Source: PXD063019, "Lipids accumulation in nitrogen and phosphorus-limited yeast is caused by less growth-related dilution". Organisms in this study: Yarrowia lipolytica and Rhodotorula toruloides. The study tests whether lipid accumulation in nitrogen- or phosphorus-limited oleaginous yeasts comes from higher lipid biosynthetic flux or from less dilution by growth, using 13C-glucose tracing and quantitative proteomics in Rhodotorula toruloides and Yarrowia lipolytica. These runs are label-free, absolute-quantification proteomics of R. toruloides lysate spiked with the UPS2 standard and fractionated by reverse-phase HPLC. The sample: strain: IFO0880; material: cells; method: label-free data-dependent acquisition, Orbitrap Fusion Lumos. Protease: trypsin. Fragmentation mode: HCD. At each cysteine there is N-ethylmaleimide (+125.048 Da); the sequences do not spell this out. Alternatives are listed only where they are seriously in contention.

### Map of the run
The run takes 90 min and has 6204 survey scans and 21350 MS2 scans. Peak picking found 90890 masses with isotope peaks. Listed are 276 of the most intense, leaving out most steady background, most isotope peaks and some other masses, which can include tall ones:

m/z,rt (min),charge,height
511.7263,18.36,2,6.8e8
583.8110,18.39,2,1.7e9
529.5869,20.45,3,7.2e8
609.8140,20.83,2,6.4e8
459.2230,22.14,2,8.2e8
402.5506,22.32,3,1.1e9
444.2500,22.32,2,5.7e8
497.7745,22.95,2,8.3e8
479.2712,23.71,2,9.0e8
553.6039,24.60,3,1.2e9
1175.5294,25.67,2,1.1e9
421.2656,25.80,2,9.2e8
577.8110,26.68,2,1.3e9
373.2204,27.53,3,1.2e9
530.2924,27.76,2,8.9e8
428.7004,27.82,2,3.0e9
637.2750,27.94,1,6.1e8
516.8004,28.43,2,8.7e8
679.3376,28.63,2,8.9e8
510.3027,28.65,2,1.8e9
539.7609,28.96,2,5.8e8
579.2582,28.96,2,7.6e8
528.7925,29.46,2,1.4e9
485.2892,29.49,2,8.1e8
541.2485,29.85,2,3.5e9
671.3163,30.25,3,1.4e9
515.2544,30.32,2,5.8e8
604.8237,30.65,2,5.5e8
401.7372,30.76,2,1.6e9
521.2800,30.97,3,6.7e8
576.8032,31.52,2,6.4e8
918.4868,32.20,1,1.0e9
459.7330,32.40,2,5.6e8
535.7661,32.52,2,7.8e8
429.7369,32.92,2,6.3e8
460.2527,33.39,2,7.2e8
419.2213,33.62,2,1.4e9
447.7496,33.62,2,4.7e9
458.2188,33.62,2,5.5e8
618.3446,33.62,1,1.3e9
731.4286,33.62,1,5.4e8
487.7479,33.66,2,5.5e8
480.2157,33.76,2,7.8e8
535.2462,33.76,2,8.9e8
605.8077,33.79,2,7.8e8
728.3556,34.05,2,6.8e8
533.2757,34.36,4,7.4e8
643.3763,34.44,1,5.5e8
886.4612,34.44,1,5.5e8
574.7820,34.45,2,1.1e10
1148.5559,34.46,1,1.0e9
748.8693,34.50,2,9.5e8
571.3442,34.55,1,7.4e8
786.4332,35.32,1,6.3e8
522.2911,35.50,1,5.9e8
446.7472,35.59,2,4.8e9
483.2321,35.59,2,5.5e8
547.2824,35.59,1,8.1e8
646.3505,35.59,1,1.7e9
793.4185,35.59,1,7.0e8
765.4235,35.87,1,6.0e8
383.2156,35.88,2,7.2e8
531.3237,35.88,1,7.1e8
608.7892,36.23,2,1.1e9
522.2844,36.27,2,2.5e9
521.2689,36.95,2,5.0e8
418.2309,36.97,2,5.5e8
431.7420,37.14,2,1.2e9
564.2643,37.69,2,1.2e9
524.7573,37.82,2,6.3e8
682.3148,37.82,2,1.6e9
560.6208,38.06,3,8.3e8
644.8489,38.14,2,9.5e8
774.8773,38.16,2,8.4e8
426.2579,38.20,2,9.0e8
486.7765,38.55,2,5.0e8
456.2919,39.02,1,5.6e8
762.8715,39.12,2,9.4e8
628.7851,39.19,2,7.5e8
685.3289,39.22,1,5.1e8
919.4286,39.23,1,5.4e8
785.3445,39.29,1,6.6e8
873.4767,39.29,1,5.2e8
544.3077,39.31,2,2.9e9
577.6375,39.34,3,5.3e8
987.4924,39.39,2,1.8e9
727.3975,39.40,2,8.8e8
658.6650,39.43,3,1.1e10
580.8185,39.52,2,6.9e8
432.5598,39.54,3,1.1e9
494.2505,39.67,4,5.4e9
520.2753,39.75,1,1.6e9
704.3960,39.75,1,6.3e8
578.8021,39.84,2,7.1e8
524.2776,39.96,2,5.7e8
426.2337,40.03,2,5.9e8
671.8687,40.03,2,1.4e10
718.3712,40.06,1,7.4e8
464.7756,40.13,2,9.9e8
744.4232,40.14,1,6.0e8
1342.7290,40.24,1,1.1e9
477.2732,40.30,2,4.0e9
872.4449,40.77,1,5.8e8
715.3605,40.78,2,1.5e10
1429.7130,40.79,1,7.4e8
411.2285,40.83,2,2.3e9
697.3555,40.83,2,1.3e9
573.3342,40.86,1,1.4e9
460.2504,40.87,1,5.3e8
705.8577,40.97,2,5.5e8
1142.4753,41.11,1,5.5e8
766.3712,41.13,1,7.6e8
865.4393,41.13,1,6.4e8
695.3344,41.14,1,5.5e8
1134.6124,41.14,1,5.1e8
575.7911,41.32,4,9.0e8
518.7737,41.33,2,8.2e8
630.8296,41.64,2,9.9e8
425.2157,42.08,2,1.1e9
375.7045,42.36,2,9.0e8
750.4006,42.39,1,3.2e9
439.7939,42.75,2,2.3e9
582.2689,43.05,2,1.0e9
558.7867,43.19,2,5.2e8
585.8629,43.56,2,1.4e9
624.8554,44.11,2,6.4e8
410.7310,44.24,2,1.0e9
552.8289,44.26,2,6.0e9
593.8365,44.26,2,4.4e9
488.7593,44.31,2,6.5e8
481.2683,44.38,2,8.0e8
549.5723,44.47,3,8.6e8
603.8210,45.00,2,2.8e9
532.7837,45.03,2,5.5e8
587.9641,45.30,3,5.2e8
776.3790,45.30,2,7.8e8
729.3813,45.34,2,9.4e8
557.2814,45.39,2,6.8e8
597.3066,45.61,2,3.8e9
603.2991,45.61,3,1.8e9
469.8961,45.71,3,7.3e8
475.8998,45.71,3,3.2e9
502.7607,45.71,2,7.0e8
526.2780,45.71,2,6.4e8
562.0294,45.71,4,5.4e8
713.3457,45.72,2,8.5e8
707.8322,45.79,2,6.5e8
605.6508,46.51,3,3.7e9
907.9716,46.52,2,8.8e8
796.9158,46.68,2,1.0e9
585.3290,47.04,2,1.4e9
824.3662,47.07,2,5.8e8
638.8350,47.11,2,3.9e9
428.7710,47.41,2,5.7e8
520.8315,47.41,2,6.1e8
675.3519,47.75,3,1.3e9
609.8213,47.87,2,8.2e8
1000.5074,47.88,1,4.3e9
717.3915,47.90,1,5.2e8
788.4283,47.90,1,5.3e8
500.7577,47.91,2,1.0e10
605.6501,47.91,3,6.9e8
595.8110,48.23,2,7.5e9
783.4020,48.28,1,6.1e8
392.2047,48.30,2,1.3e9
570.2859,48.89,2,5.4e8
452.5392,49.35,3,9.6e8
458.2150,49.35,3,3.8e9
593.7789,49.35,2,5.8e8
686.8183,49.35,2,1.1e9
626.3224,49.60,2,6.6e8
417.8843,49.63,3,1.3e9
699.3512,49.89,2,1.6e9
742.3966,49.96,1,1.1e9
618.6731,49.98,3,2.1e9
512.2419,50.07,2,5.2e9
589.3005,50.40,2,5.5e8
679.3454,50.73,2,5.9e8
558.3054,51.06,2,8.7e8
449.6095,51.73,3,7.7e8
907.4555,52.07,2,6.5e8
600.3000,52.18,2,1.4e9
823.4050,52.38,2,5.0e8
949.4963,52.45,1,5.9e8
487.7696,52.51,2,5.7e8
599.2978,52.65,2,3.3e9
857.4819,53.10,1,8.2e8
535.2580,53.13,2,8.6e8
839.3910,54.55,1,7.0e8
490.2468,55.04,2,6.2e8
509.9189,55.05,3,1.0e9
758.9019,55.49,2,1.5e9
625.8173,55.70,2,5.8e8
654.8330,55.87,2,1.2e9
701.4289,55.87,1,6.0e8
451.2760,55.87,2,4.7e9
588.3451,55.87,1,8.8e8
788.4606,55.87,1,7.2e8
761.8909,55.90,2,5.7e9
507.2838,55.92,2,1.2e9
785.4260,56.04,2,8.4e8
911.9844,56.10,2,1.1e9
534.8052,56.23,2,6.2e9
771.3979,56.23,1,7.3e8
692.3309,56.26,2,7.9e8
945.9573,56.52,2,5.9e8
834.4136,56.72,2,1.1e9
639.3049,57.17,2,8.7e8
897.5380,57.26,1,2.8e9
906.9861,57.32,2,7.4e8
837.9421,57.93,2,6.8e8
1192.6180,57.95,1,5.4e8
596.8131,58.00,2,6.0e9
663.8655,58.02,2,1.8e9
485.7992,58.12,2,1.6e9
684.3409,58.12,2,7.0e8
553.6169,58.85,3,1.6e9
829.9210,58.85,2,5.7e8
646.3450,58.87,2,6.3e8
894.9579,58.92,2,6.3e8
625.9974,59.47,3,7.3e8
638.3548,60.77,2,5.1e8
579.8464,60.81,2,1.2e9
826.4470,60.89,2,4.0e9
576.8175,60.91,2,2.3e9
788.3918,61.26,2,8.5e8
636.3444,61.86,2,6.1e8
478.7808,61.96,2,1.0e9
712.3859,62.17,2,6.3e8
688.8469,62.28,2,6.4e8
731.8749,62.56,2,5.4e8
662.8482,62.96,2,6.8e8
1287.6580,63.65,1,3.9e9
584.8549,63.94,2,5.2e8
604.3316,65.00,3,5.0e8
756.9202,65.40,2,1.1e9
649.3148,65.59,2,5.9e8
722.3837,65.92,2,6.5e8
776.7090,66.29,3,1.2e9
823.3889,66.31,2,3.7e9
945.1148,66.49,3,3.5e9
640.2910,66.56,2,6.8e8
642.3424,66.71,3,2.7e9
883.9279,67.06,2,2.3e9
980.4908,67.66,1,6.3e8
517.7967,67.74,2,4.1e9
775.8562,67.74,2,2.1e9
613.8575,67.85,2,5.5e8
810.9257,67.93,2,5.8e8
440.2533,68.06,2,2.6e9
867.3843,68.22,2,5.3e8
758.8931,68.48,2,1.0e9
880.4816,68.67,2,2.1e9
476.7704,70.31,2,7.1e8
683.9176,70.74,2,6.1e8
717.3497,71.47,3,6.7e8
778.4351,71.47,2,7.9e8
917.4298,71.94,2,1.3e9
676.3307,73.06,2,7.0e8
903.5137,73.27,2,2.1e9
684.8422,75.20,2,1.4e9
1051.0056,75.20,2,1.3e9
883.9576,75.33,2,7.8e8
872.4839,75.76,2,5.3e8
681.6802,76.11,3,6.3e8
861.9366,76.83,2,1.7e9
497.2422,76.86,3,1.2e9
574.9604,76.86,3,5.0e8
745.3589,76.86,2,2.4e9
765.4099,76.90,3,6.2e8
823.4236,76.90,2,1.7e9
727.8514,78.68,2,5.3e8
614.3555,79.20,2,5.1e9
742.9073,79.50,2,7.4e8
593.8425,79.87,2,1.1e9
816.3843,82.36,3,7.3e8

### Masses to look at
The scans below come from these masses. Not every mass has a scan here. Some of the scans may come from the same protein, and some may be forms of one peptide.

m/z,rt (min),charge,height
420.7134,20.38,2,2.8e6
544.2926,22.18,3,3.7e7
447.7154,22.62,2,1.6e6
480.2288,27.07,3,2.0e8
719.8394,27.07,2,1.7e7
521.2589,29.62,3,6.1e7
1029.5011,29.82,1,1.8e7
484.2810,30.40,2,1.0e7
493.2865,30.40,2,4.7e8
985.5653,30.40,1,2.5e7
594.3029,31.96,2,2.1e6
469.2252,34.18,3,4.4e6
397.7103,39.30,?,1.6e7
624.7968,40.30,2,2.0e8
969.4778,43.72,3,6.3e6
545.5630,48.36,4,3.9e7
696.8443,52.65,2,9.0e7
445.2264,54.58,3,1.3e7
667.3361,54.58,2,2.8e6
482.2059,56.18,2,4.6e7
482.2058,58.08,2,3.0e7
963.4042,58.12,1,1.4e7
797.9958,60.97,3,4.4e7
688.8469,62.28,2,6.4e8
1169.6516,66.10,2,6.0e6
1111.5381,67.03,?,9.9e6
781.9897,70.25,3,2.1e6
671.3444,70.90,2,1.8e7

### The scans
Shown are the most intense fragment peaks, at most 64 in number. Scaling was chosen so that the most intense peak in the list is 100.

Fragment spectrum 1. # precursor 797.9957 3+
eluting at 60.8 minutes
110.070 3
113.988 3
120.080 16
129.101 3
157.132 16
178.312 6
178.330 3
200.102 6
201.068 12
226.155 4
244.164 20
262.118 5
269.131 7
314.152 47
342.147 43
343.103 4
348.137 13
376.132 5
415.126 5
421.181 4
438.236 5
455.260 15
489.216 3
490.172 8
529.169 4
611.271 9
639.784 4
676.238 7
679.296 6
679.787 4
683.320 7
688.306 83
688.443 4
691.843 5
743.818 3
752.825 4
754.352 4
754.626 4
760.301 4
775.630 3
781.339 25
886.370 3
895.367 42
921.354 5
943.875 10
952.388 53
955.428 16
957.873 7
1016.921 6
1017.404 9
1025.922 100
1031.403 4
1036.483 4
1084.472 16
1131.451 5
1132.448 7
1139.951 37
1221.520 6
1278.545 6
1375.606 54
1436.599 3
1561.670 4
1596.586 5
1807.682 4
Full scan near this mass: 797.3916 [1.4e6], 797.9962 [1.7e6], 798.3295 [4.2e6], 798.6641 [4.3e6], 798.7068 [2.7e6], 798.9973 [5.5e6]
Identified fragments: 244.164: y2 | 455.260: y4 | 683.320: y5 | 754.352: y6 | 955.428: y8 | 1084.472: y9 | 1221.520: y10 | 611.271: y10++ | 1278.545: y11 | 639.784: y11++ | 1375.606: y12 | 688.306: y12++ | 752.825: y13++ | 1561.670: y14 | 781.339: y14++ | 895.367: y15++ | 952.388: y16++ | 1025.922: y17++ | 1139.951: y18++ | 760.301: y18+++ | 342.147: b2 | 489.216: b3 | 129.101: y1-H2O | 226.155: y2-H2O | 438.236: y4-NH3 | 679.296: y12-H2O++ | 679.787: y12-NH3++ | 743.818: y13-H2O++ | 886.370: y15-H2O++ | 943.875: y16-NH3++ | 1016.921: y17-H2O++ | 1017.404: y17-NH3++ | 314.152: a2 | 262.118: internal-FN | 348.137: internal-CF-CO | 376.132: internal-CF | 415.126: internal-CGE | 421.181: internal-EPGH | 490.172: internal-CFN | 529.169: internal-NCGE | 110.070: Imm-H | 120.080: Imm-F
Match: LCFNCGEPGHESNACPNPK, 99%
From: BY PROTMAP: gi|647395273|emb|CDR36563.1| RHTO0S02e03840g1_1 [Rhodosporidium toruloides] (FGENESH: predicted gene_8.389, A0A0K3CI80)

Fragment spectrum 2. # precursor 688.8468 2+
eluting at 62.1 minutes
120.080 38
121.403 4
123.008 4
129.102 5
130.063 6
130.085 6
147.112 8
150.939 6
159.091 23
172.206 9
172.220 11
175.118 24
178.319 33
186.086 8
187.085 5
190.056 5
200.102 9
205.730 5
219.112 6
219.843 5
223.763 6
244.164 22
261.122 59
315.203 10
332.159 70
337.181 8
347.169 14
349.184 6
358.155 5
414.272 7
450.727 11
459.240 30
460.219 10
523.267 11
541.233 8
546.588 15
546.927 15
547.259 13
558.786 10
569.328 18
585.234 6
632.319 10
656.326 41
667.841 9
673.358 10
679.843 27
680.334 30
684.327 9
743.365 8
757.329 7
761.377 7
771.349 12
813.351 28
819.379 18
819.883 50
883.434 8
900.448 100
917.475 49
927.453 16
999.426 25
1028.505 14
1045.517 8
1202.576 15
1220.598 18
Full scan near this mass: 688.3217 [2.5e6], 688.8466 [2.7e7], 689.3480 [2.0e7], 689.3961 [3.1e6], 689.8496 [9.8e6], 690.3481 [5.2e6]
Identified fragments: 175.118: y1 | 673.358: y5 | 337.181: y5++ | 917.475: y7 | 459.240: y7++ | 1045.517: y8 | 523.267: y8++ | 558.786: y9++ | 632.319: y10++ | 261.122: b2 | 332.159: b3 | 460.219: b4 | 1202.576: b10 | 656.326: y5-NH3 | 900.448: y7-NH3 | 450.727: y7-NH3++ | 1028.505: y8-NH3 | 679.843: precursor-H2O++ | 680.334: precursor-NH3++ | 200.102: internal-AQ | 219.112: internal-FA | 347.169: internal-FAQ | 743.365: internal-PFPMNR | 120.080: Imm-F
Match: [+42.0106]-AFAQPFPMNRR, 99%
From: BY PROTMAP: gi|647395273|emb|CDR36563.1| RHTO0S02e03840g1_1 [Rhodosporidium toruloides] (FGENESH: predicted gene_8.389, A0A0K3CI80)

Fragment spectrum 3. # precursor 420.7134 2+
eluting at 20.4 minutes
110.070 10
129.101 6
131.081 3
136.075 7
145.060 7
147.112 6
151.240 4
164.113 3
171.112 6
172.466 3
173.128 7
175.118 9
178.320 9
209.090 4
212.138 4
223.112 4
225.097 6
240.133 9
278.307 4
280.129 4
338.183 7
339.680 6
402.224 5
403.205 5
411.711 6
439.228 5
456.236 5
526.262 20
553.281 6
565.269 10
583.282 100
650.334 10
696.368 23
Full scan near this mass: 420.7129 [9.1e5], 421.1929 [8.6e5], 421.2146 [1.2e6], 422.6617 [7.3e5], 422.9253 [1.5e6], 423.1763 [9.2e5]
Identified fragments: 175.118: y1 | 338.183: y2 | 439.228: y3 | 526.262: y4 | 583.282: y5 | 696.368: y6 | 145.060: b2 | 565.269: y5-H2O | 339.680: y6-H2O++ | 240.133: b3-H2O | 411.711: precursor-H2O++ | 171.112: internal-LG | 136.075: Imm-Y
Match: GSLGSTYR, 99%
From: FGENESH: predicted gene_9.247 protein (FGENESH: predicted gene_9.247, A0A0K3CKQ9)

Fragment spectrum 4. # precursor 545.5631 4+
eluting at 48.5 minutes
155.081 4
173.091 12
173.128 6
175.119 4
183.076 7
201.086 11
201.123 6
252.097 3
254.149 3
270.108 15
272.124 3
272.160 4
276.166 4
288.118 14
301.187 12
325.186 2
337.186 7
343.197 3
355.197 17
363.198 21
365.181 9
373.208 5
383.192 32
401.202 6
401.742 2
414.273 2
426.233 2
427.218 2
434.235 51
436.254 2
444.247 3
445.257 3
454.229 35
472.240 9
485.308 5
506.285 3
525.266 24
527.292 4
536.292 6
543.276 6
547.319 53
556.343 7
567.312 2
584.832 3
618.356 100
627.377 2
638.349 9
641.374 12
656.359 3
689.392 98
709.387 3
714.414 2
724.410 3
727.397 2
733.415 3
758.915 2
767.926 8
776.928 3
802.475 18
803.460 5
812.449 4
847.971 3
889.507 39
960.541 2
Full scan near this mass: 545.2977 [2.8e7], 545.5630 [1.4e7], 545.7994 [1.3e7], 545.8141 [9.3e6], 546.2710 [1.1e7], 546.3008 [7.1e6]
Identified fragments: 301.187: y3 | 414.273: y4 | 485.308: y5 | 556.343: y6 | 627.377: y7 | 714.414: y8 | 689.392: y20+++ | 584.832: b10++ | 641.374: b11++ | 733.415: b13++ | 776.928: b14++ | 812.449: b15++ | 847.971: b16++ | 547.319: y12-NH3++ | 724.410: b13-H2O++ | 767.926: b14-H2O++ | 272.124: internal-PSS
Match: ITHHVLDRPVLPSSAAALPGK, 90%
From: Pescadillo homolog (FGENESH: predicted gene_8.443, A0A0K3CJ99)

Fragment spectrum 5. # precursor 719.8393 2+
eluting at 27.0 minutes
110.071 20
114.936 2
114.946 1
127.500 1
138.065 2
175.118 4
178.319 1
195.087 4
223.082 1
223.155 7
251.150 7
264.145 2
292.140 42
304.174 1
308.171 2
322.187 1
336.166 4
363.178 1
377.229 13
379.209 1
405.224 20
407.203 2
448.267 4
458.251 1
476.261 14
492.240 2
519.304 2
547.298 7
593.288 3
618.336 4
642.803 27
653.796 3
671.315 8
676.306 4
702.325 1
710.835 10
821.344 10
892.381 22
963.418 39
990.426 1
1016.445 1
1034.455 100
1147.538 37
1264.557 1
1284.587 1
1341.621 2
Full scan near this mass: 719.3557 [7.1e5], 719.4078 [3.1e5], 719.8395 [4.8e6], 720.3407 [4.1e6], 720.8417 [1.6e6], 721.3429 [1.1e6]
Identified fragments: 175.118: y1 | 492.240: y4 | 593.288: y5 | 821.344: y6 | 892.381: y7 | 963.418: y8 | 1147.538: y10 | 1284.587: y11 | 642.803: y11++ | 1341.621: y12 | 671.315: y12++ | 292.140: b3 | 405.224: b4 | 476.261: b5 | 547.298: b6 | 618.336: b7 | 1264.557: b12 | 458.251: b5-H2O | 264.145: a3 | 377.229: a4 | 448.267: a5 | 519.304: a6 | 710.835: precursor-H2O++ | 195.087: internal-GH | 223.155: internal-HI-CO | 251.150: internal-HI | 308.171: internal-GHI | 322.187: internal-HIA | 379.209: internal-GHIA | 110.071: Imm-H
Match: PGHIAAACTSTER, 99%
From: BY PROTMAP: gi|647395273|emb|CDR36563.1| RHTO0S02e03840g1_1 [Rhodosporidium toruloides] (FGENESH: predicted gene_8.389, A0A0K3CI80)

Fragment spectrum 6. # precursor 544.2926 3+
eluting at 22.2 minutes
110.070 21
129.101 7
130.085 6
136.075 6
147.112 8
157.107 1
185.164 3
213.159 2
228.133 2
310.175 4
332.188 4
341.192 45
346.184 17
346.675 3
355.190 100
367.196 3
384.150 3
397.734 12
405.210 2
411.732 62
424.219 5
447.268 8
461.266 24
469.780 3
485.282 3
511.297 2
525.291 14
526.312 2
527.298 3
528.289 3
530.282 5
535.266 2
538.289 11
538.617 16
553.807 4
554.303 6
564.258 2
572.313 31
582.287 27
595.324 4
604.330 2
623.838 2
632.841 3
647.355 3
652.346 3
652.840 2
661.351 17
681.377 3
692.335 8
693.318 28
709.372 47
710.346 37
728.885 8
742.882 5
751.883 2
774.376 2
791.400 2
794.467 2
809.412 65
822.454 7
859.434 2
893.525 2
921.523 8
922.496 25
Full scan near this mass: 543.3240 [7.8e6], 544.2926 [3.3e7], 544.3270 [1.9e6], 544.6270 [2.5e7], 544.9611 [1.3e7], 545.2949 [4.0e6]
Identified fragments: 147.112: y1 | 310.175: y2 | 367.196: y3 | 424.219: y4 | 582.287: y6 | 710.346: y7 | 809.412: y8 | 405.210: y8++ | 922.496: y9 | 530.282: y10++ | 485.282: b4 | 572.313: b5 | 709.372: b6 | 355.190: b6++ | 822.454: b7 | 411.732: b7++ | 921.523: b8 | 461.266: b8++ | 525.291: b9++ | 553.807: b10++ | 604.330: b11++ | 632.841: b12++ | 661.351: b13++ | 742.882: b14++ | 129.101: y1-H2O | 130.085: y1-NH3 | 693.318: y7-NH3 | 791.400: y8-H2O | 728.885: y14-H2O++ | 554.303: b5-H2O | 346.184: b6-H2O++ | 346.675: b6-NH3++ | 595.324: b11-H2O++ | 623.838: b12-H2O++ | 652.346: b13-H2O++ | 652.840: b13-NH3++ | 681.377: a6 | 794.467: a7 | 893.525: a8 | 538.289: precursor-H2O+++ | 538.617: precursor-NH3+++ | 185.164: internal-LV-CO | 213.159: internal-LV | 228.133: internal-QV | 110.070: Imm-H | 136.075: Imm-Y
Match: RQVTSHLVQGTGGYK, 99%
From: FGENESH: predicted gene_9.247 protein (FGENESH: predicted gene_9.247, A0A0K3CKQ9)

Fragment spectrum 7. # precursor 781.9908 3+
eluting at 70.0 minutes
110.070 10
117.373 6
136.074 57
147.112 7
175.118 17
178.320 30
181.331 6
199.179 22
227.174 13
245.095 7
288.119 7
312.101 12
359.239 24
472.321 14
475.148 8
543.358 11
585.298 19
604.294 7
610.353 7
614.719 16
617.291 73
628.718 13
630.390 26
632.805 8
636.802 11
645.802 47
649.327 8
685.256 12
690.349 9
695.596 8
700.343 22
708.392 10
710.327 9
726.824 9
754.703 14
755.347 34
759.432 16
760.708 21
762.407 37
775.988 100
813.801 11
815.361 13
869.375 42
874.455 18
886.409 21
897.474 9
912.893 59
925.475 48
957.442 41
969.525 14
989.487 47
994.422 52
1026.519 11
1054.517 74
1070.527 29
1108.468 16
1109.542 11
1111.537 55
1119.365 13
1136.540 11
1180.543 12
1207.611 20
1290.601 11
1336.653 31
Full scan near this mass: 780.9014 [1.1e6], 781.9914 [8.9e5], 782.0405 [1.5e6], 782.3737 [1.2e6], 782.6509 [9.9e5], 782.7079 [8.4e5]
Identified fragments: 175.118: y1 | 700.343: y5 | 815.361: y6 | 886.409: y7 | 957.442: y8 | 1070.527: y9 | 604.294: y10++ | 632.805: y11++ | 755.347: y14++ | 869.375: y15++ | 912.893: y16++ | 994.422: y17++ | 1119.365: b9-H2O | 628.718: b10-H2O++ | 685.256: b11-H2O++ | 813.801: b14-H2O++ | 775.988: precursor-H2O+++ | 110.070: Imm-H | 136.074: Imm-Y
Match: QCYSCGGMGHLAADCPSIR, 99%
From: BY PROTMAP: gi|647395273|emb|CDR36563.1| RHTO0S02e03840g1_1 [Rhodosporidium toruloides] (FGENESH: predicted gene_8.389, A0A0K3CI80)
Likely interfering peptide: YRVETLYEGPM[+15.9949]DDESAIAIR, 3+, precursor 782.04. Ions: 359.239: y3 | 472.321: y4 | 543.358: y5 | 630.390: y6 | 649.327: b5 | 759.432: y7 | 762.407: b6 | 874.455: y8 | 925.475: b7 | 989.487: y9 | 1054.517: b8 | 1111.537: b9 | 1290.601: y12

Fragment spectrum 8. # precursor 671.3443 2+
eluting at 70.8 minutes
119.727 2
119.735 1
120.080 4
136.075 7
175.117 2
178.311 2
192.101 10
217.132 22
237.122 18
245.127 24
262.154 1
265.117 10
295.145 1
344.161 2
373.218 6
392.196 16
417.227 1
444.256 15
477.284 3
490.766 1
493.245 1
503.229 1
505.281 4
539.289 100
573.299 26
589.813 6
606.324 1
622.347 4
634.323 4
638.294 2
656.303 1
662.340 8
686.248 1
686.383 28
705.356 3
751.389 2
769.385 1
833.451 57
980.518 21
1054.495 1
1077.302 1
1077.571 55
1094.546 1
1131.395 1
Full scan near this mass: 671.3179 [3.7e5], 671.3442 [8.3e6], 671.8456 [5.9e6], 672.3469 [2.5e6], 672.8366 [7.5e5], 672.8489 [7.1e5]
Identified fragments: 175.117: y1 | 373.218: y3 | 444.256: y4 | 573.299: y5 | 686.383: y6 | 833.451: y7 | 417.227: y7++ | 980.518: y8 | 490.766: y8++ | 1077.571: y9 | 539.289: y9++ | 589.813: y10++ | 265.117: b2 | 656.303: b5 | 769.385: b6 | 344.161: b3-H2O | 638.294: b5-H2O | 237.122: a2 | 662.340: precursor-H2O++ | 217.132: internal-PF-CO | 245.127: internal-PF | 295.145: internal-FF | 392.196: internal-PFF | 493.245: internal-TPFF | 505.281: internal-PFFI | 634.323: internal-PFFIE | 705.356: internal-PFFIEA | 120.080: Imm-F | 136.075: Imm-Y
Match: YTPFFIEAPTR, 99%
From: Uncharacterized protein (AAT19DRAFT_15437, A0A2T0A790)

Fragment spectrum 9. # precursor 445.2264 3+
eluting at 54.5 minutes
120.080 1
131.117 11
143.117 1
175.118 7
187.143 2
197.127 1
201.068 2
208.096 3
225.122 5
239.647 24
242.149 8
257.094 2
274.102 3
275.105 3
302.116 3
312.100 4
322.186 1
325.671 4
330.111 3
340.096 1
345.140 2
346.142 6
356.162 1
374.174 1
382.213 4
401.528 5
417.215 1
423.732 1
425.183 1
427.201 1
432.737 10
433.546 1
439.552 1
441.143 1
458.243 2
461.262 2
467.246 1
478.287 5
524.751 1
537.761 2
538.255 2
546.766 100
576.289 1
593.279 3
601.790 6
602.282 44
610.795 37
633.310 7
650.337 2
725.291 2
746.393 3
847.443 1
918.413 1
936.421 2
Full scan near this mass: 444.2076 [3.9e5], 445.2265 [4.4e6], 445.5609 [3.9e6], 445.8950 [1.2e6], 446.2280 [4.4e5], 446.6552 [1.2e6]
Identified fragments: 175.118: y1 | 478.287: y3 | 239.647: y3++ | 650.337: y5 | 325.671: y5++ | 382.213: y6++ | 432.737: y7++ | 546.766: y8++ | 610.795: y9++ | 242.149: b2 | 461.262: y3-NH3 | 576.289: y4-NH3 | 633.310: y5-NH3 | 746.393: y6-NH3 | 847.443: y7-NH3 | 423.732: y7-H2O++ | 537.761: y8-H2O++ | 538.255: y8-NH3++ | 601.790: y9-H2O++ | 602.282: y9-NH3++ | 225.122: b2-NH3 | 439.552: precursor-NH3+++ | 302.116: internal-CT-CO | 312.100: internal-CT-H2O | 330.111: internal-CT | 120.080: Imm-F
Match: LQCTLGDFRR, 99%
From: Pescadillo homolog (FGENESH: predicted gene_8.443, A0A0K3CJ99)

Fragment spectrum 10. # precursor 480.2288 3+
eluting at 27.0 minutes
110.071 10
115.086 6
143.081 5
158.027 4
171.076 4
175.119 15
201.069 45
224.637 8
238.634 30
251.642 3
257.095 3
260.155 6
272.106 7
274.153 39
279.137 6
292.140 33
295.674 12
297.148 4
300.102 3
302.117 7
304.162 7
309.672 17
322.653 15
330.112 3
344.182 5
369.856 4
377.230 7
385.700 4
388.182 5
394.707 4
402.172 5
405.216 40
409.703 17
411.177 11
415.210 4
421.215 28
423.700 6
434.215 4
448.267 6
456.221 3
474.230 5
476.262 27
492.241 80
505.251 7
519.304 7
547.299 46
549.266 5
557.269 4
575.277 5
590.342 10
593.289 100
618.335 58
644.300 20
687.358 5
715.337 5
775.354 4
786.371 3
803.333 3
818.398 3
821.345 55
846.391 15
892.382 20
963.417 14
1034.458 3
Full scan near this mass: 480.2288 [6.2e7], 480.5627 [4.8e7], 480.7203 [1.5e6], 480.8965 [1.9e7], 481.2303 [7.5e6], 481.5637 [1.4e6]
Same neutral mass as scan 5, at another charge and at about the same time. Recurring here: scan 5's b6, b7, y1, y4, y5, y6, y7 and y8.
Identified fragments: 175.119: y1 | 304.162: y2 | 492.241: y4 | 593.289: y5 | 297.148: y5++ | 821.345: y6 | 411.177: y6++ | 892.382: y7 | 963.417: y8 | 292.140: b3 | 476.262: b5 | 238.634: b5++ | 547.299: b6 | 274.153: b6++ | 618.335: b7 | 309.672: b7++ | 846.391: b8 | 423.700: b8++ | 388.182: y3-NH3 | 474.230: y4-H2O | 575.277: y5-H2O | 803.333: y6-H2O | 402.172: y6-H2O++ | 448.267: a5 | 519.304: a6 | 590.342: a7 | 818.398: a8 | 115.086: internal-AA-CO | 143.081: internal-AA | 272.106: internal-AC-CO | 300.102: internal-AC | 302.117: internal-CT-CO | 330.112: internal-CT | 110.071: Imm-H
Match: PGHIAAACTSTER, 99%
From: BY PROTMAP: gi|647395273|emb|CDR36563.1| RHTO0S02e03840g1_1 [Rhodosporidium toruloides] (FGENESH: predicted gene_8.389, A0A0K3CI80)

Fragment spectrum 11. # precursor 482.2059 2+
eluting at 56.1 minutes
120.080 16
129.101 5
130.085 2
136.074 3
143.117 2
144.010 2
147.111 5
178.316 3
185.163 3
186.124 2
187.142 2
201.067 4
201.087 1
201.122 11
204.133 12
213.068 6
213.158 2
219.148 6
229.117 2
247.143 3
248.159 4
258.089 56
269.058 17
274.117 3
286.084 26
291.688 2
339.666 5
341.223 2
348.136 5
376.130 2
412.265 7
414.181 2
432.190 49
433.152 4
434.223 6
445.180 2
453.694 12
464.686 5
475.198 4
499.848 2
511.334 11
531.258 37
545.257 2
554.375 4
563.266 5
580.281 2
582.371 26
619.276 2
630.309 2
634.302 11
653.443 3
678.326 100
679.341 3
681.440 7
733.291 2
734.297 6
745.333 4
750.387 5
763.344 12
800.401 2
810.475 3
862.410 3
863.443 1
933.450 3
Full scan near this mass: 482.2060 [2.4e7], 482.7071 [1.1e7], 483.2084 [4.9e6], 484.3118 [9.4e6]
Identified fragments: 147.111: y1 | 204.133: y2 | 432.190: y3 | 531.258: y4 | 678.326: y5 | 339.666: y5++ | 453.694: y6++ | 286.084: b2 | 433.152: b3 | 129.101: y1-H2O | 130.085: y1-NH3 | 186.124: y2-H2O | 414.181: y3-H2O | 445.180: y6-NH3++ | 258.089: a2 | 219.148: internal-FV-CO | 247.143: internal-FV | 348.136: internal-CF-CO | 376.130: internal-CF | 475.198: internal-CFV | 120.080: Imm-F
Match: GCFVCGK, 99%
From: BY PROTMAP: gi|647395273|emb|CDR36563.1| RHTO0S02e03840g1_1 [Rhodosporidium toruloides] (FGENESH: predicted gene_8.389, A0A0K3CI80)

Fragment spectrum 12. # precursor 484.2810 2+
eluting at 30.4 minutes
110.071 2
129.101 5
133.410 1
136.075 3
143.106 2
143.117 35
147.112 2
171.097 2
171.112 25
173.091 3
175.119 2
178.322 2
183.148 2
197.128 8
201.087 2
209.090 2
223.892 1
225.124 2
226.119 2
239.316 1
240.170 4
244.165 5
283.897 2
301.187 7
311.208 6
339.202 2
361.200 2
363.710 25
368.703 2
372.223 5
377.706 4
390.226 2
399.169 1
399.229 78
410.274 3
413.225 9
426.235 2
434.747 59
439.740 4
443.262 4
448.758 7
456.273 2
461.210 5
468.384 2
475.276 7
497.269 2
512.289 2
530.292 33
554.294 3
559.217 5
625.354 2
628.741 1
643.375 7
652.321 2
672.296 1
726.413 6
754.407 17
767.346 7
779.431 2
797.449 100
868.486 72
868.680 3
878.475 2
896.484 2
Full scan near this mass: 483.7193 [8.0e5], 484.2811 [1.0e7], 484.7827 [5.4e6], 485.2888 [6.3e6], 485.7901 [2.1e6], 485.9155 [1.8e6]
Identified fragments: -
Match: none found

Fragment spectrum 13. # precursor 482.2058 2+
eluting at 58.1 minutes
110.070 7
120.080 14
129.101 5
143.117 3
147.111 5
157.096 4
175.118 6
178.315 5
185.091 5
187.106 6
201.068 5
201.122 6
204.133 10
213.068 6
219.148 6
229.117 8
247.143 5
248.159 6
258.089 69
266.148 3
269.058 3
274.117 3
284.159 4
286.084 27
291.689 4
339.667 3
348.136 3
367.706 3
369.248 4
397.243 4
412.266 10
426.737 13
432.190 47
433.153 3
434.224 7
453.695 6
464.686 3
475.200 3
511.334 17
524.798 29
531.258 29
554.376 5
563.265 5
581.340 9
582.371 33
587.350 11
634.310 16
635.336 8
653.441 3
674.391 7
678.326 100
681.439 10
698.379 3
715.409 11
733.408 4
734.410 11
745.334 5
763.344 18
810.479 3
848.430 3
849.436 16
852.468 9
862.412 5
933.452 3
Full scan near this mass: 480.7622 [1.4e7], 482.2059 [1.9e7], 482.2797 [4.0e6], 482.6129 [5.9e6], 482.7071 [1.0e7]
Same precursor as scan 11, but 2 min later. Recurring here: that scan's b3, y1, y2, y3, y4, y5, y5++ and y6++.
Identified fragments: 147.111: y1 | 204.133: y2 | 432.190: y3 | 531.258: y4 | 678.326: y5 | 339.667: y5++ | 453.695: y6++ | 286.084: b2 | 433.153: b3 | 129.101: y1-H2O | 187.106: y2-NH3 | 258.089: a2 | 219.148: internal-FV-CO | 247.143: internal-FV | 475.200: internal-CFV | 120.080: Imm-F
Match: GCFVCGK, 99%
From: BY PROTMAP: gi|647395273|emb|CDR36563.1| RHTO0S02e03840g1_1 [Rhodosporidium toruloides] (FGENESH: predicted gene_8.389, A0A0K3CI80)

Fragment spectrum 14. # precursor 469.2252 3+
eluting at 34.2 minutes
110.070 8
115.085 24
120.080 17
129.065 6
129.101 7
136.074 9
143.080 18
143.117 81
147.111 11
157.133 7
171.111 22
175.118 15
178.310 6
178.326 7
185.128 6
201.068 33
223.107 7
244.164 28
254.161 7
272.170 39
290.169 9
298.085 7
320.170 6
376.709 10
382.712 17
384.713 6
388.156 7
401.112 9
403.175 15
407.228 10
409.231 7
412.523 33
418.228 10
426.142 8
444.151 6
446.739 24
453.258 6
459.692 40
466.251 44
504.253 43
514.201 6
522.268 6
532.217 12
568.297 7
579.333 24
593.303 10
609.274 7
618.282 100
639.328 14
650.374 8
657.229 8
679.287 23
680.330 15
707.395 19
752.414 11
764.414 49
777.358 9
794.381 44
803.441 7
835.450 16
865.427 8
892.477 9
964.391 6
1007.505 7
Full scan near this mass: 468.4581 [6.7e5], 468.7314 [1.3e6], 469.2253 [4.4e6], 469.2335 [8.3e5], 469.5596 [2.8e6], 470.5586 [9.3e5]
Identified fragments: 175.118: y1 | 272.170: y2 | 409.231: y3 | 466.251: y4 | 579.333: y5 | 290.169: y5++ | 650.374: y6 | 707.395: y7 | 764.414: y8 | 382.712: y8++ | 835.450: y9 | 418.228: y9++ | 892.477: y10 | 446.739: y10++ | 1007.505: y11 | 504.253: y11++ | 618.282: y12++ | 412.523: y12+++ | 171.111: b2 | 514.201: b4 | 254.161: y2-H2O | 609.274: y12-H2O++ | 143.117: a2 | 129.065: internal-GA | 157.133: internal-AL-CO | 185.128: internal-AL | 401.112: internal-CDG | 110.070: Imm-H
Match: AVCDGAGGALGHPR, 99%
From: Zinc finger CHCC-type domain-containing protein (AAT19DRAFT_12543, A0A2T0AGK6)

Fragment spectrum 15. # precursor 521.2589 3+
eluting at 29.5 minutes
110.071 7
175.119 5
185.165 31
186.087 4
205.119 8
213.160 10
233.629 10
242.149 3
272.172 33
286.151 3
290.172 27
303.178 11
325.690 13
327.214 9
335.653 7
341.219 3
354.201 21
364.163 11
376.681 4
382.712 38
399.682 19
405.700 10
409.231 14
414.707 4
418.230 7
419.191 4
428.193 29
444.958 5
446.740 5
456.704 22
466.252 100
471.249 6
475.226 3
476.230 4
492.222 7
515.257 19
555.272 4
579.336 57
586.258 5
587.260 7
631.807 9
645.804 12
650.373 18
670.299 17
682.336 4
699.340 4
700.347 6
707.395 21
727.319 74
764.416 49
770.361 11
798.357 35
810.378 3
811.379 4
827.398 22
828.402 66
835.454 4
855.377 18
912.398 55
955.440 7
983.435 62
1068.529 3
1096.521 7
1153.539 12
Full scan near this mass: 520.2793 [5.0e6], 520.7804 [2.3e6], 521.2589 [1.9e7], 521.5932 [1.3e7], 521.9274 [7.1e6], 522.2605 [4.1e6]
Relative to scan 14, this peptide measures about 156.10 Da heavier. Shared peaks include scan 14's y5++, y6, y7, y8, y8++, y9, y9++ and y10++. Shifted by that mass: that scan's b2 to 327.214 (b3 here), b4 to 670.299 (b5 here).
Identified fragments: 175.119: y1 | 272.172: y2 | 409.231: y3 | 205.119: y3++ | 466.252: y4 | 233.629: y4++ | 579.336: y5 | 290.172: y5++ | 650.373: y6 | 325.690: y6++ | 707.395: y7 | 354.201: y7++ | 764.416: y8 | 382.712: y8++ | 835.454: y9 | 418.230: y9++ | 446.740: y10++ | 327.214: b3 | 555.272: b4 | 670.299: b5 | 335.653: b5++ | 727.319: b6 | 364.163: b6++ | 798.357: b7 | 399.682: b7++ | 855.377: b8 | 428.193: b8++ | 912.398: b9 | 456.704: b9++ | 983.435: b10 | 492.222: b10++ | 1096.521: b11 | 1153.539: b12 | 645.804: b13++ | 419.191: b8-H2O++ | 770.361: a7 | 955.440: a10 | 1068.529: a11 | 515.257: precursor-H2O+++ | 186.087: internal-GAG | 242.149: internal-GAL | 110.071: Imm-H
Match: RAVCDGAGGALGHPR, 99%
From: Zinc finger CHCC-type domain-containing protein (AAT19DRAFT_12543, A0A2T0AGK6)

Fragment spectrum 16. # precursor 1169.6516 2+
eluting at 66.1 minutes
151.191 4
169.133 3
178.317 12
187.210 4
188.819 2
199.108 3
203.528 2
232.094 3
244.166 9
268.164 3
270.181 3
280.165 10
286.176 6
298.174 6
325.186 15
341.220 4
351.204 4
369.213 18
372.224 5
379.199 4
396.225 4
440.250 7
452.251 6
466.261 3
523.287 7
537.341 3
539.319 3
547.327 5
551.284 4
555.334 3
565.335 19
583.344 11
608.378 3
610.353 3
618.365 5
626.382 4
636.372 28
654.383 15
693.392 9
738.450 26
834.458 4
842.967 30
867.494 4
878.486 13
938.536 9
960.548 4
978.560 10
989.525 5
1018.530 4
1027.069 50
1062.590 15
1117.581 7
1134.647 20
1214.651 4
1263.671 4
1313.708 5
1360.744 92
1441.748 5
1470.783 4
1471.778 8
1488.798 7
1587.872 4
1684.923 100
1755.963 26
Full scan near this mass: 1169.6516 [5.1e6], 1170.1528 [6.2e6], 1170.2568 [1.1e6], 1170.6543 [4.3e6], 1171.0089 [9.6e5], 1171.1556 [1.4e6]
Identified fragments: 244.166: y2 | 372.224: y3 | 738.450: y7 | 867.494: y8 | 938.536: y9 | 1134.647: y11 | 1360.744: y13 | 1488.798: y14 | 1587.872: y15 | 1684.923: y16 | 842.967: y16++ | 1755.963: y17 | 878.486: y17++ | 1027.069: y20++ | 1062.590: y21++ | 286.176: b3 | 583.344: b6 | 654.383: b7 | 978.560: b10 | 1470.783: y14-H2O | 1471.778: y14-NH3 | 834.458: y16-NH3++ | 268.164: b3-H2O | 466.261: b5-H2O | 565.335: b6-H2O | 636.372: b7-H2O | 960.548: b10-H2O | 626.382: a7 | 199.108: internal-PT | 270.181: internal-AVV | 280.165: internal-PTV-H2O | 298.174: internal-PTV | 325.186: internal-PVQ | 369.213: internal-APTV | 396.225: internal-APVQ | 551.284: internal-PVQPE
Match: TIAPTVAPVQPEPVAEPAVVQPK, 99%
From: Uncharacterized protein (AAT19DRAFT_15437, A0A2T0A790)

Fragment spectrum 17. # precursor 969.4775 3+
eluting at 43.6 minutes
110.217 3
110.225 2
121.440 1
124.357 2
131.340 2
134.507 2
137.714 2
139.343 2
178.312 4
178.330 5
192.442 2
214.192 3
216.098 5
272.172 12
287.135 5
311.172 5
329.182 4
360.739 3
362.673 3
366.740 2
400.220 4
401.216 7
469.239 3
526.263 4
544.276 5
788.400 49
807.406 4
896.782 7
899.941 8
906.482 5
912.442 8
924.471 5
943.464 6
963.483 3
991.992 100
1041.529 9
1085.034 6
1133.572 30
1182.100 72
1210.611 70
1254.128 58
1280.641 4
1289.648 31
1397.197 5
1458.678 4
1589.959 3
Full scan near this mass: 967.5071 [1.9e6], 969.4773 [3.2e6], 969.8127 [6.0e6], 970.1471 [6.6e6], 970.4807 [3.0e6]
Identified fragments: 272.172: y2 | 401.216: y3 | 912.442: y8 | 1458.678: y13 | 899.941: y16++ | 943.464: y17++ | 991.992: y18++ | 1041.529: y19++ | 1085.034: y20++ | 1133.572: y21++ | 1182.100: y22++ | 1210.611: y23++ | 1254.128: y24++ | 1289.648: y25++ | 1397.197: y27++ | 329.182: b3 | 400.220: b4 | 544.276: b6 | 924.471: b10 | 1280.641: y25-H2O++ | 311.172: b3-H2O | 469.239: b5-H2O | 526.263: b6-H2O | 807.406: b9-H2O | 906.482: b10-H2O | 963.483: precursor-H2O+++ | 216.098: internal-SQ | 287.135: internal-SQA
Match: ISQASGPPSVPSPSRPYASQPTTPDEPR, 99%
From: FGENESH: predicted gene_9.247 protein (FGENESH: predicted gene_9.247, A0A0K3CKQ9)

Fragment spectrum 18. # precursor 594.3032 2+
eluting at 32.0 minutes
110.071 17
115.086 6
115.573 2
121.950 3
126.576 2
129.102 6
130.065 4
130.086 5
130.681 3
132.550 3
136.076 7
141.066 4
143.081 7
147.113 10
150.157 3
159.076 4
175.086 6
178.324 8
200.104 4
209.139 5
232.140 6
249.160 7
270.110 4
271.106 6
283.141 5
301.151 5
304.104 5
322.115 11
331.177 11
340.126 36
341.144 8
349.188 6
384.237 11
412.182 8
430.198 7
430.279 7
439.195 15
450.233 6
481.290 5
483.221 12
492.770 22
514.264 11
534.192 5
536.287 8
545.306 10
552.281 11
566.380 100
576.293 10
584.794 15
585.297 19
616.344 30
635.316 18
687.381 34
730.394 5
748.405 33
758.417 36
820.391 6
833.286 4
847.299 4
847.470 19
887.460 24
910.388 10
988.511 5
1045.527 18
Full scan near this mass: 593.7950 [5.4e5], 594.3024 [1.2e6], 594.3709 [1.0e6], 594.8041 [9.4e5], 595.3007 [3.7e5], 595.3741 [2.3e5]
Identified fragments: 232.140: y2 | 430.279: y4 | 545.306: y5 | 616.344: y6 | 687.381: y7 | 758.417: y8 | 887.460: y9 | 988.511: y10 | 1045.527: y11 | 143.081: b2 | 200.104: b3 | 301.151: b4 | 430.198: b5 | 514.264: y11-H2O++ | 283.141: b4-H2O | 412.182: b5-H2O | 483.221: b6-H2O | 115.086: a2 | 585.297: precursor-H2O++
Match: AAGTEAAADVVGR, 99%
From: BY PROTMAP: gi|472583758|gb|EMS21382.1| MFS monocarboxylate transporter [Rhodosporidium toruloides NP11] gi|647402176|emb|CDR48456.1| RHTO0S18e00452g1_1 [Rhodosporidium toruloides] (FGENESH: predicted gene_4.113, A0A0K3CH15)

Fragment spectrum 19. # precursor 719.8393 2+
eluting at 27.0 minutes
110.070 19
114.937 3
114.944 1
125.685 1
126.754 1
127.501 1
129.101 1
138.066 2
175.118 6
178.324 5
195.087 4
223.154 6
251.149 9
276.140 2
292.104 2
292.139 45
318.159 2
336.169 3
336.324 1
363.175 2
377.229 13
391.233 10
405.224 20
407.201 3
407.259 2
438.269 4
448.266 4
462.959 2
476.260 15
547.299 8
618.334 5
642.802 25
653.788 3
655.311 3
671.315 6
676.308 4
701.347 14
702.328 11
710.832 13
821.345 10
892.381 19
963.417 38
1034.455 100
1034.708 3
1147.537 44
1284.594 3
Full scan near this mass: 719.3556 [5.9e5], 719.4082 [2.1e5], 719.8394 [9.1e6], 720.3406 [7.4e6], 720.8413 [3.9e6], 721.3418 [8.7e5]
Same precursor as scan 5 and at about the same time. Shared peaks include scan 5's y1, y6, y7, y8, y10, y11, y11++ and y12++.
Identified fragments: 175.118: y1 | 821.345: y6 | 892.381: y7 | 963.417: y8 | 1147.537: y10 | 1284.594: y11 | 642.802: y11++ | 671.315: y12++ | 292.139: b3 | 405.224: b4 | 476.260: b5 | 547.299: b6 | 618.334: b7 | 377.229: a4 | 448.266: a5 | 710.832: precursor-H2O++ | 195.087: internal-GH | 223.154: internal-HI-CO | 251.149: internal-HI | 110.070: Imm-H
Match: PGHIAAACTSTER, 99%
From: BY PROTMAP: gi|647395273|emb|CDR36563.1| RHTO0S02e03840g1_1 [Rhodosporidium toruloides] (FGENESH: predicted gene_8.389, A0A0K3CI80)

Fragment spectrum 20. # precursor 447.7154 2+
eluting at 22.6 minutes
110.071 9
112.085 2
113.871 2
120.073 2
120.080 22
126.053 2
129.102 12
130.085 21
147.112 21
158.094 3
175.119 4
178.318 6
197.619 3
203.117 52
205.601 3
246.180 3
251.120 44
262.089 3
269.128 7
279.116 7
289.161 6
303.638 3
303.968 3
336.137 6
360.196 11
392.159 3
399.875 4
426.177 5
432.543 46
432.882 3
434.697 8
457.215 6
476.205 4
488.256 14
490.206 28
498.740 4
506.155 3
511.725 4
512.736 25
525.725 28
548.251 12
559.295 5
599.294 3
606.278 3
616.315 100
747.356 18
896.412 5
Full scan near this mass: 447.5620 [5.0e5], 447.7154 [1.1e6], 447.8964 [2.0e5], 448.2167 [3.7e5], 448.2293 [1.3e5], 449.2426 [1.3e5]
Identified fragments: 175.119: y1 | 289.161: y3 | 360.196: y4 | 488.256: y5 | 559.295: y6 | 616.315: y7 | 747.356: y8 | 279.116: b2 | 336.137: b3 | 158.094: y1-NH3 | 599.294: y7-NH3 | 251.120: a2 | 112.085: Imm-R-NH3 | 120.080: Imm-F
Match: FMGAQAGGR, 99%
From: BY PROTMAP: gi|647395273|emb|CDR36563.1| RHTO0S02e03840g1_1 [Rhodosporidium toruloides] (FGENESH: predicted gene_8.389, A0A0K3CI80)

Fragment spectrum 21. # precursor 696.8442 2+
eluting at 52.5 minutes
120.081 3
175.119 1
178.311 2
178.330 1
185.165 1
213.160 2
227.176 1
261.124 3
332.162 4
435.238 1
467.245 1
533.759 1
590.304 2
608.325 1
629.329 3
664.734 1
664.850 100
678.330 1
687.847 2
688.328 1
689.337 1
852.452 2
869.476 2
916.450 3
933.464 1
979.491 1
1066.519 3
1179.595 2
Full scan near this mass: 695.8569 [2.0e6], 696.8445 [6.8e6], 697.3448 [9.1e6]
Compared with scan 2, this peptide measures about 15.99 Da heavier. The peaks in common include that scan's b2, b3 and y1. Moved by the same mass, divided by the ion's charge: that scan's y7 to 933.464, y7++ to 467.245.
Identified fragments: 175.119: y1 | 933.464: y7 | 467.245: y7++ | 261.124: b2 | 332.162: b3 | 869.476: y7-CH4SO | 916.450: y7-NH3 | 435.238: y7-CH4SO++ | 664.850: precursor-CH4SO++ | 687.847: precursor-H2O++ | 688.328: precursor-NH3++ | 120.081: Imm-F
Match: [+42.0106]-AFAQPFPM[+15.9949]NRR, 90%
From: BY PROTMAP: gi|647395273|emb|CDR36563.1| RHTO0S02e03840g1_1 [Rhodosporidium toruloides] (FGENESH: predicted gene_8.389, A0A0K3CI80)

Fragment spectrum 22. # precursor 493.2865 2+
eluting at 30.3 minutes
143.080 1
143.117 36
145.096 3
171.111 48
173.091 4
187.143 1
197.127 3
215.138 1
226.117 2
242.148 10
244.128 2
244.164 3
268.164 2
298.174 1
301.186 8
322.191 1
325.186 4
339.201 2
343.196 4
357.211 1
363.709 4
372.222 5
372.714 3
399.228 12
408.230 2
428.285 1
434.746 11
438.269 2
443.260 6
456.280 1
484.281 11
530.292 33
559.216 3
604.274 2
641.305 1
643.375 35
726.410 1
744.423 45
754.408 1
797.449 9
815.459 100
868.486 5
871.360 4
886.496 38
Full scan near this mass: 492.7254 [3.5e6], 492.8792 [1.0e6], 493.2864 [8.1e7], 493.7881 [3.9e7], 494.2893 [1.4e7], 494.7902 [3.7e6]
Identified fragments: 244.164: y2 | 301.186: y3 | 372.222: y4 | 443.260: y5 | 530.292: y6 | 643.375: y7 | 322.191: y7++ | 744.423: y8 | 372.714: y8++ | 815.459: y9 | 408.230: y9++ | 886.496: y10 | 171.111: b2 | 242.148: b3 | 343.196: b4 | 456.280: b5 | 726.410: y8-H2O | 363.709: y8-H2O++ | 797.449: y9-H2O | 399.228: y9-H2O++ | 868.486: y10-H2O | 434.746: y10-H2O++ | 325.186: b4-H2O | 438.269: b5-H2O | 143.117: a2 | 428.285: a5 | 484.281: precursor-H2O++ | 143.080: internal-AA | 145.096: internal-AT-CO | 173.091: internal-AT | 187.143: internal-TL-CO | 197.127: internal-TL-H2O | 215.138: internal-TL | 226.117: internal-AGP | 244.128: internal-AAT | 357.211: internal-AATL
Match: VAATLSAAGPK, 99%
From: BY PROTMAP: gi|647395273|emb|CDR36563.1| RHTO0S02e03840g1_1 [Rhodosporidium toruloides] (FGENESH: predicted gene_8.389, A0A0K3CI80)

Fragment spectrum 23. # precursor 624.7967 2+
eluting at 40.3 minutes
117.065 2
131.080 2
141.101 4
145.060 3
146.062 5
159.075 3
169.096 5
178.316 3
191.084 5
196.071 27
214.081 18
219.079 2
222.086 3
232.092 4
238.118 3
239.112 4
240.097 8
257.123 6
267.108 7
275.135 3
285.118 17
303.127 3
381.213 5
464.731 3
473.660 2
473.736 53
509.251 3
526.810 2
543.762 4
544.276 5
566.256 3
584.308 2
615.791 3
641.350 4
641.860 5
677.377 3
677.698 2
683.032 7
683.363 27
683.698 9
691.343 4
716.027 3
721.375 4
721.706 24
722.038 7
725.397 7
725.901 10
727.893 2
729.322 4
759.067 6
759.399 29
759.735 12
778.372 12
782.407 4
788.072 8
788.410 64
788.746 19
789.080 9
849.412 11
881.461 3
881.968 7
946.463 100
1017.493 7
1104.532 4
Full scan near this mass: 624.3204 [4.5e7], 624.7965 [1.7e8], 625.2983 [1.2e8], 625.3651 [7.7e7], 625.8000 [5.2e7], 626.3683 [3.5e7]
Identified fragments: 381.213: y3 | 544.276: y4 | 691.343: y5 | 778.372: y6 | 849.412: y7 | 946.463: y8 | 473.736: y8++ | 1017.493: y9 | 509.251: y9++ | 1104.532: y10 | 145.060: b2 | 232.092: b3 | 303.127: b4 | 464.731: y8-H2O++ | 543.762: y10-H2O++ | 214.081: b3-H2O | 285.118: b4-H2O | 117.065: a2 | 275.135: a4 | 615.791: precursor-H2O++ | 131.080: internal-SA-CO | 141.101: internal-AP-CO | 159.075: internal-SA | 169.096: internal-AP | 566.256: internal-PASFY | 729.322: internal-PASFYY
Match: GSSAPASFYYAK, 99%
From: Pescadillo homolog (FGENESH: predicted gene_8.443, A0A0K3CJ99)

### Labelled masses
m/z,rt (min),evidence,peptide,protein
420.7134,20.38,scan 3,GSLGSTYR,FGENESH: predicted gene_9.247 protein (A0A0K3CKQ9)
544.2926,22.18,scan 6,RQVTSHLVQGTGGYK,FGENESH: predicted gene_9.247 protein (A0A0K3CKQ9)
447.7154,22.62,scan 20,FMGAQAGGR,BY PROTMAP: gi|647395273|emb|CDR36563.1| RHTO0S02e03840g1_1 [Rhodosporidium toruloides] (A0A0K3CI80)
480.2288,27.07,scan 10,PGHIAAACTSTER,BY PROTMAP: gi|647395273|emb|CDR36563.1| RHTO0S02e03840g1_1 [Rhodosporidium toruloides] (A0A0K3CI80)
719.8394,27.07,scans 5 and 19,PGHIAAACTSTER,BY PROTMAP: gi|647395273|emb|CDR36563.1| RHTO0S02e03840g1_1 [Rhodosporidium toruloides] (A0A0K3CI80)
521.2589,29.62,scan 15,RAVCDGAGGALGHPR,Zinc finger CHCC-type domain-containing protein (A0A2T0AGK6)
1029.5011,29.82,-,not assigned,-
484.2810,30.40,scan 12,not assigned,-
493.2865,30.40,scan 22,VAATLSAAGPK,BY PROTMAP: gi|647395273|emb|CDR36563.1| RHTO0S02e03840g1_1 [Rhodosporidium toruloides] (A0A0K3CI80)
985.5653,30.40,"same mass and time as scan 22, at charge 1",VAATLSAAGPK,BY PROTMAP: gi|647395273|emb|CDR36563.1| RHTO0S02e03840g1_1 [Rhodosporidium toruloides] (A0A0K3CI80)
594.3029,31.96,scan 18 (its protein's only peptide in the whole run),AAGTEAAADVVGR,BY PROTMAP: gi|472583758|gb|EMS21382.1| MFS monocarboxylate transporter [Rhodosporidium toruloides NP11] gi|647402176|emb|CDR48456.1| RHTO0S18e00452g1_1 [Rhodosporidium toruloides] (A0A0K3CH15) (rests on one peptide)
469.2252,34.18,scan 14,AVCDGAGGALGHPR,Zinc finger CHCC-type domain-containing protein (A0A2T0AGK6)
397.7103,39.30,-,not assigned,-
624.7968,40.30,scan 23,GSSAPASFYYAK,Pescadillo homolog (A0A0K3CJ99)
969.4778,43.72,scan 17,ISQASGPPSVPSPSRPYASQPTTPDEPR,FGENESH: predicted gene_9.247 protein (A0A0K3CKQ9)
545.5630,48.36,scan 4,ITHHVLDRPVLPSSAAALPGK,Pescadillo homolog (A0A0K3CJ99)
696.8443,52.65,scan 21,[+42.0106]-AFAQPFPM[+15.9949]NRR,BY PROTMAP: gi|647395273|emb|CDR36563.1| RHTO0S02e03840g1_1 [Rhodosporidium toruloides] (A0A0K3CI80)
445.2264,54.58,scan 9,LQCTLGDFRR,Pescadillo homolog (A0A0K3CJ99)
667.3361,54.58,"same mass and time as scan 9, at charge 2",LQCTLGDFRR,Pescadillo homolog (A0A0K3CJ99)
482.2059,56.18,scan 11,GCFVCGK,BY PROTMAP: gi|647395273|emb|CDR36563.1| RHTO0S02e03840g1_1 [Rhodosporidium toruloides] (A0A0K3CI80)
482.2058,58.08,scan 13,GCFVCGK,BY PROTMAP: gi|647395273|emb|CDR36563.1| RHTO0S02e03840g1_1 [Rhodosporidium toruloides] (A0A0K3CI80)
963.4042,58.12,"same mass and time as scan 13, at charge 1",GCFVCGK,BY PROTMAP: gi|647395273|emb|CDR36563.1| RHTO0S02e03840g1_1 [Rhodosporidium toruloides] (A0A0K3CI80)
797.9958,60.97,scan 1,LCFNCGEPGHESNACPNPK,BY PROTMAP: gi|647395273|emb|CDR36563.1| RHTO0S02e03840g1_1 [Rhodosporidium toruloides] (A0A0K3CI80)
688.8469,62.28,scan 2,[+42.0106]-AFAQPFPMNRR,BY PROTMAP: gi|647395273|emb|CDR36563.1| RHTO0S02e03840g1_1 [Rhodosporidium toruloides] (A0A0K3CI80)
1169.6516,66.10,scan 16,TIAPTVAPVQPEPVAEPAVVQPK,Uncharacterized protein (A0A2T0A790)
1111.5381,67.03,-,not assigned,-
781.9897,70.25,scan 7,QCYSCGGMGHLAADCPSIR,BY PROTMAP: gi|647395273|emb|CDR36563.1| RHTO0S02e03840g1_1 [Rhodosporidium toruloides] (A0A0K3CI80)
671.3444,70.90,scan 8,YTPFFIEAPTR,Uncharacterized protein (A0A2T0A790)

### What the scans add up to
- Scans 1, 2, 5, 7, 10, 11, 13, 19, 20, 21 and 22: 7 peptides of BY PROTMAP: gi|647395273|emb|CDR36563.1| RHTO0S02e03840g1_1 [Rhodosporidium toruloides] (FGENESH: predicted gene_8.389, A0A0K3CI80). These scans cover residues 2-51, 57-86 and 149-157 of its 214 residues.
- Scans 3, 6 and 17: 3 peptides of FGENESH: predicted gene_9.247 protein (FGENESH: predicted gene_9.247, A0A0K3CKQ9). These scans cover residues 1083-1110, 1132-1139 and 1415-1429 of its 1656 residues.
- Scans 4, 9 and 23: 3 peptides of Pescadillo homolog (FGENESH: predicted gene_8.443, A0A0K3CJ99). These scans cover residues 34-43, 64-75 and 419-439 of its 639 residues.
- Scans 8 and 16: 2 peptides of Uncharacterized protein (AAT19DRAFT_15437, A0A2T0A790). These scans cover residues 79-89 and 1229-1251 of its 1523 residues.
- Scans 14 and 15: 2 peptides of Zinc finger CHCC-type domain-containing protein (AAT19DRAFT_12543, A0A2T0AGK6). These scans cover residues 55-69 of its 194 residues.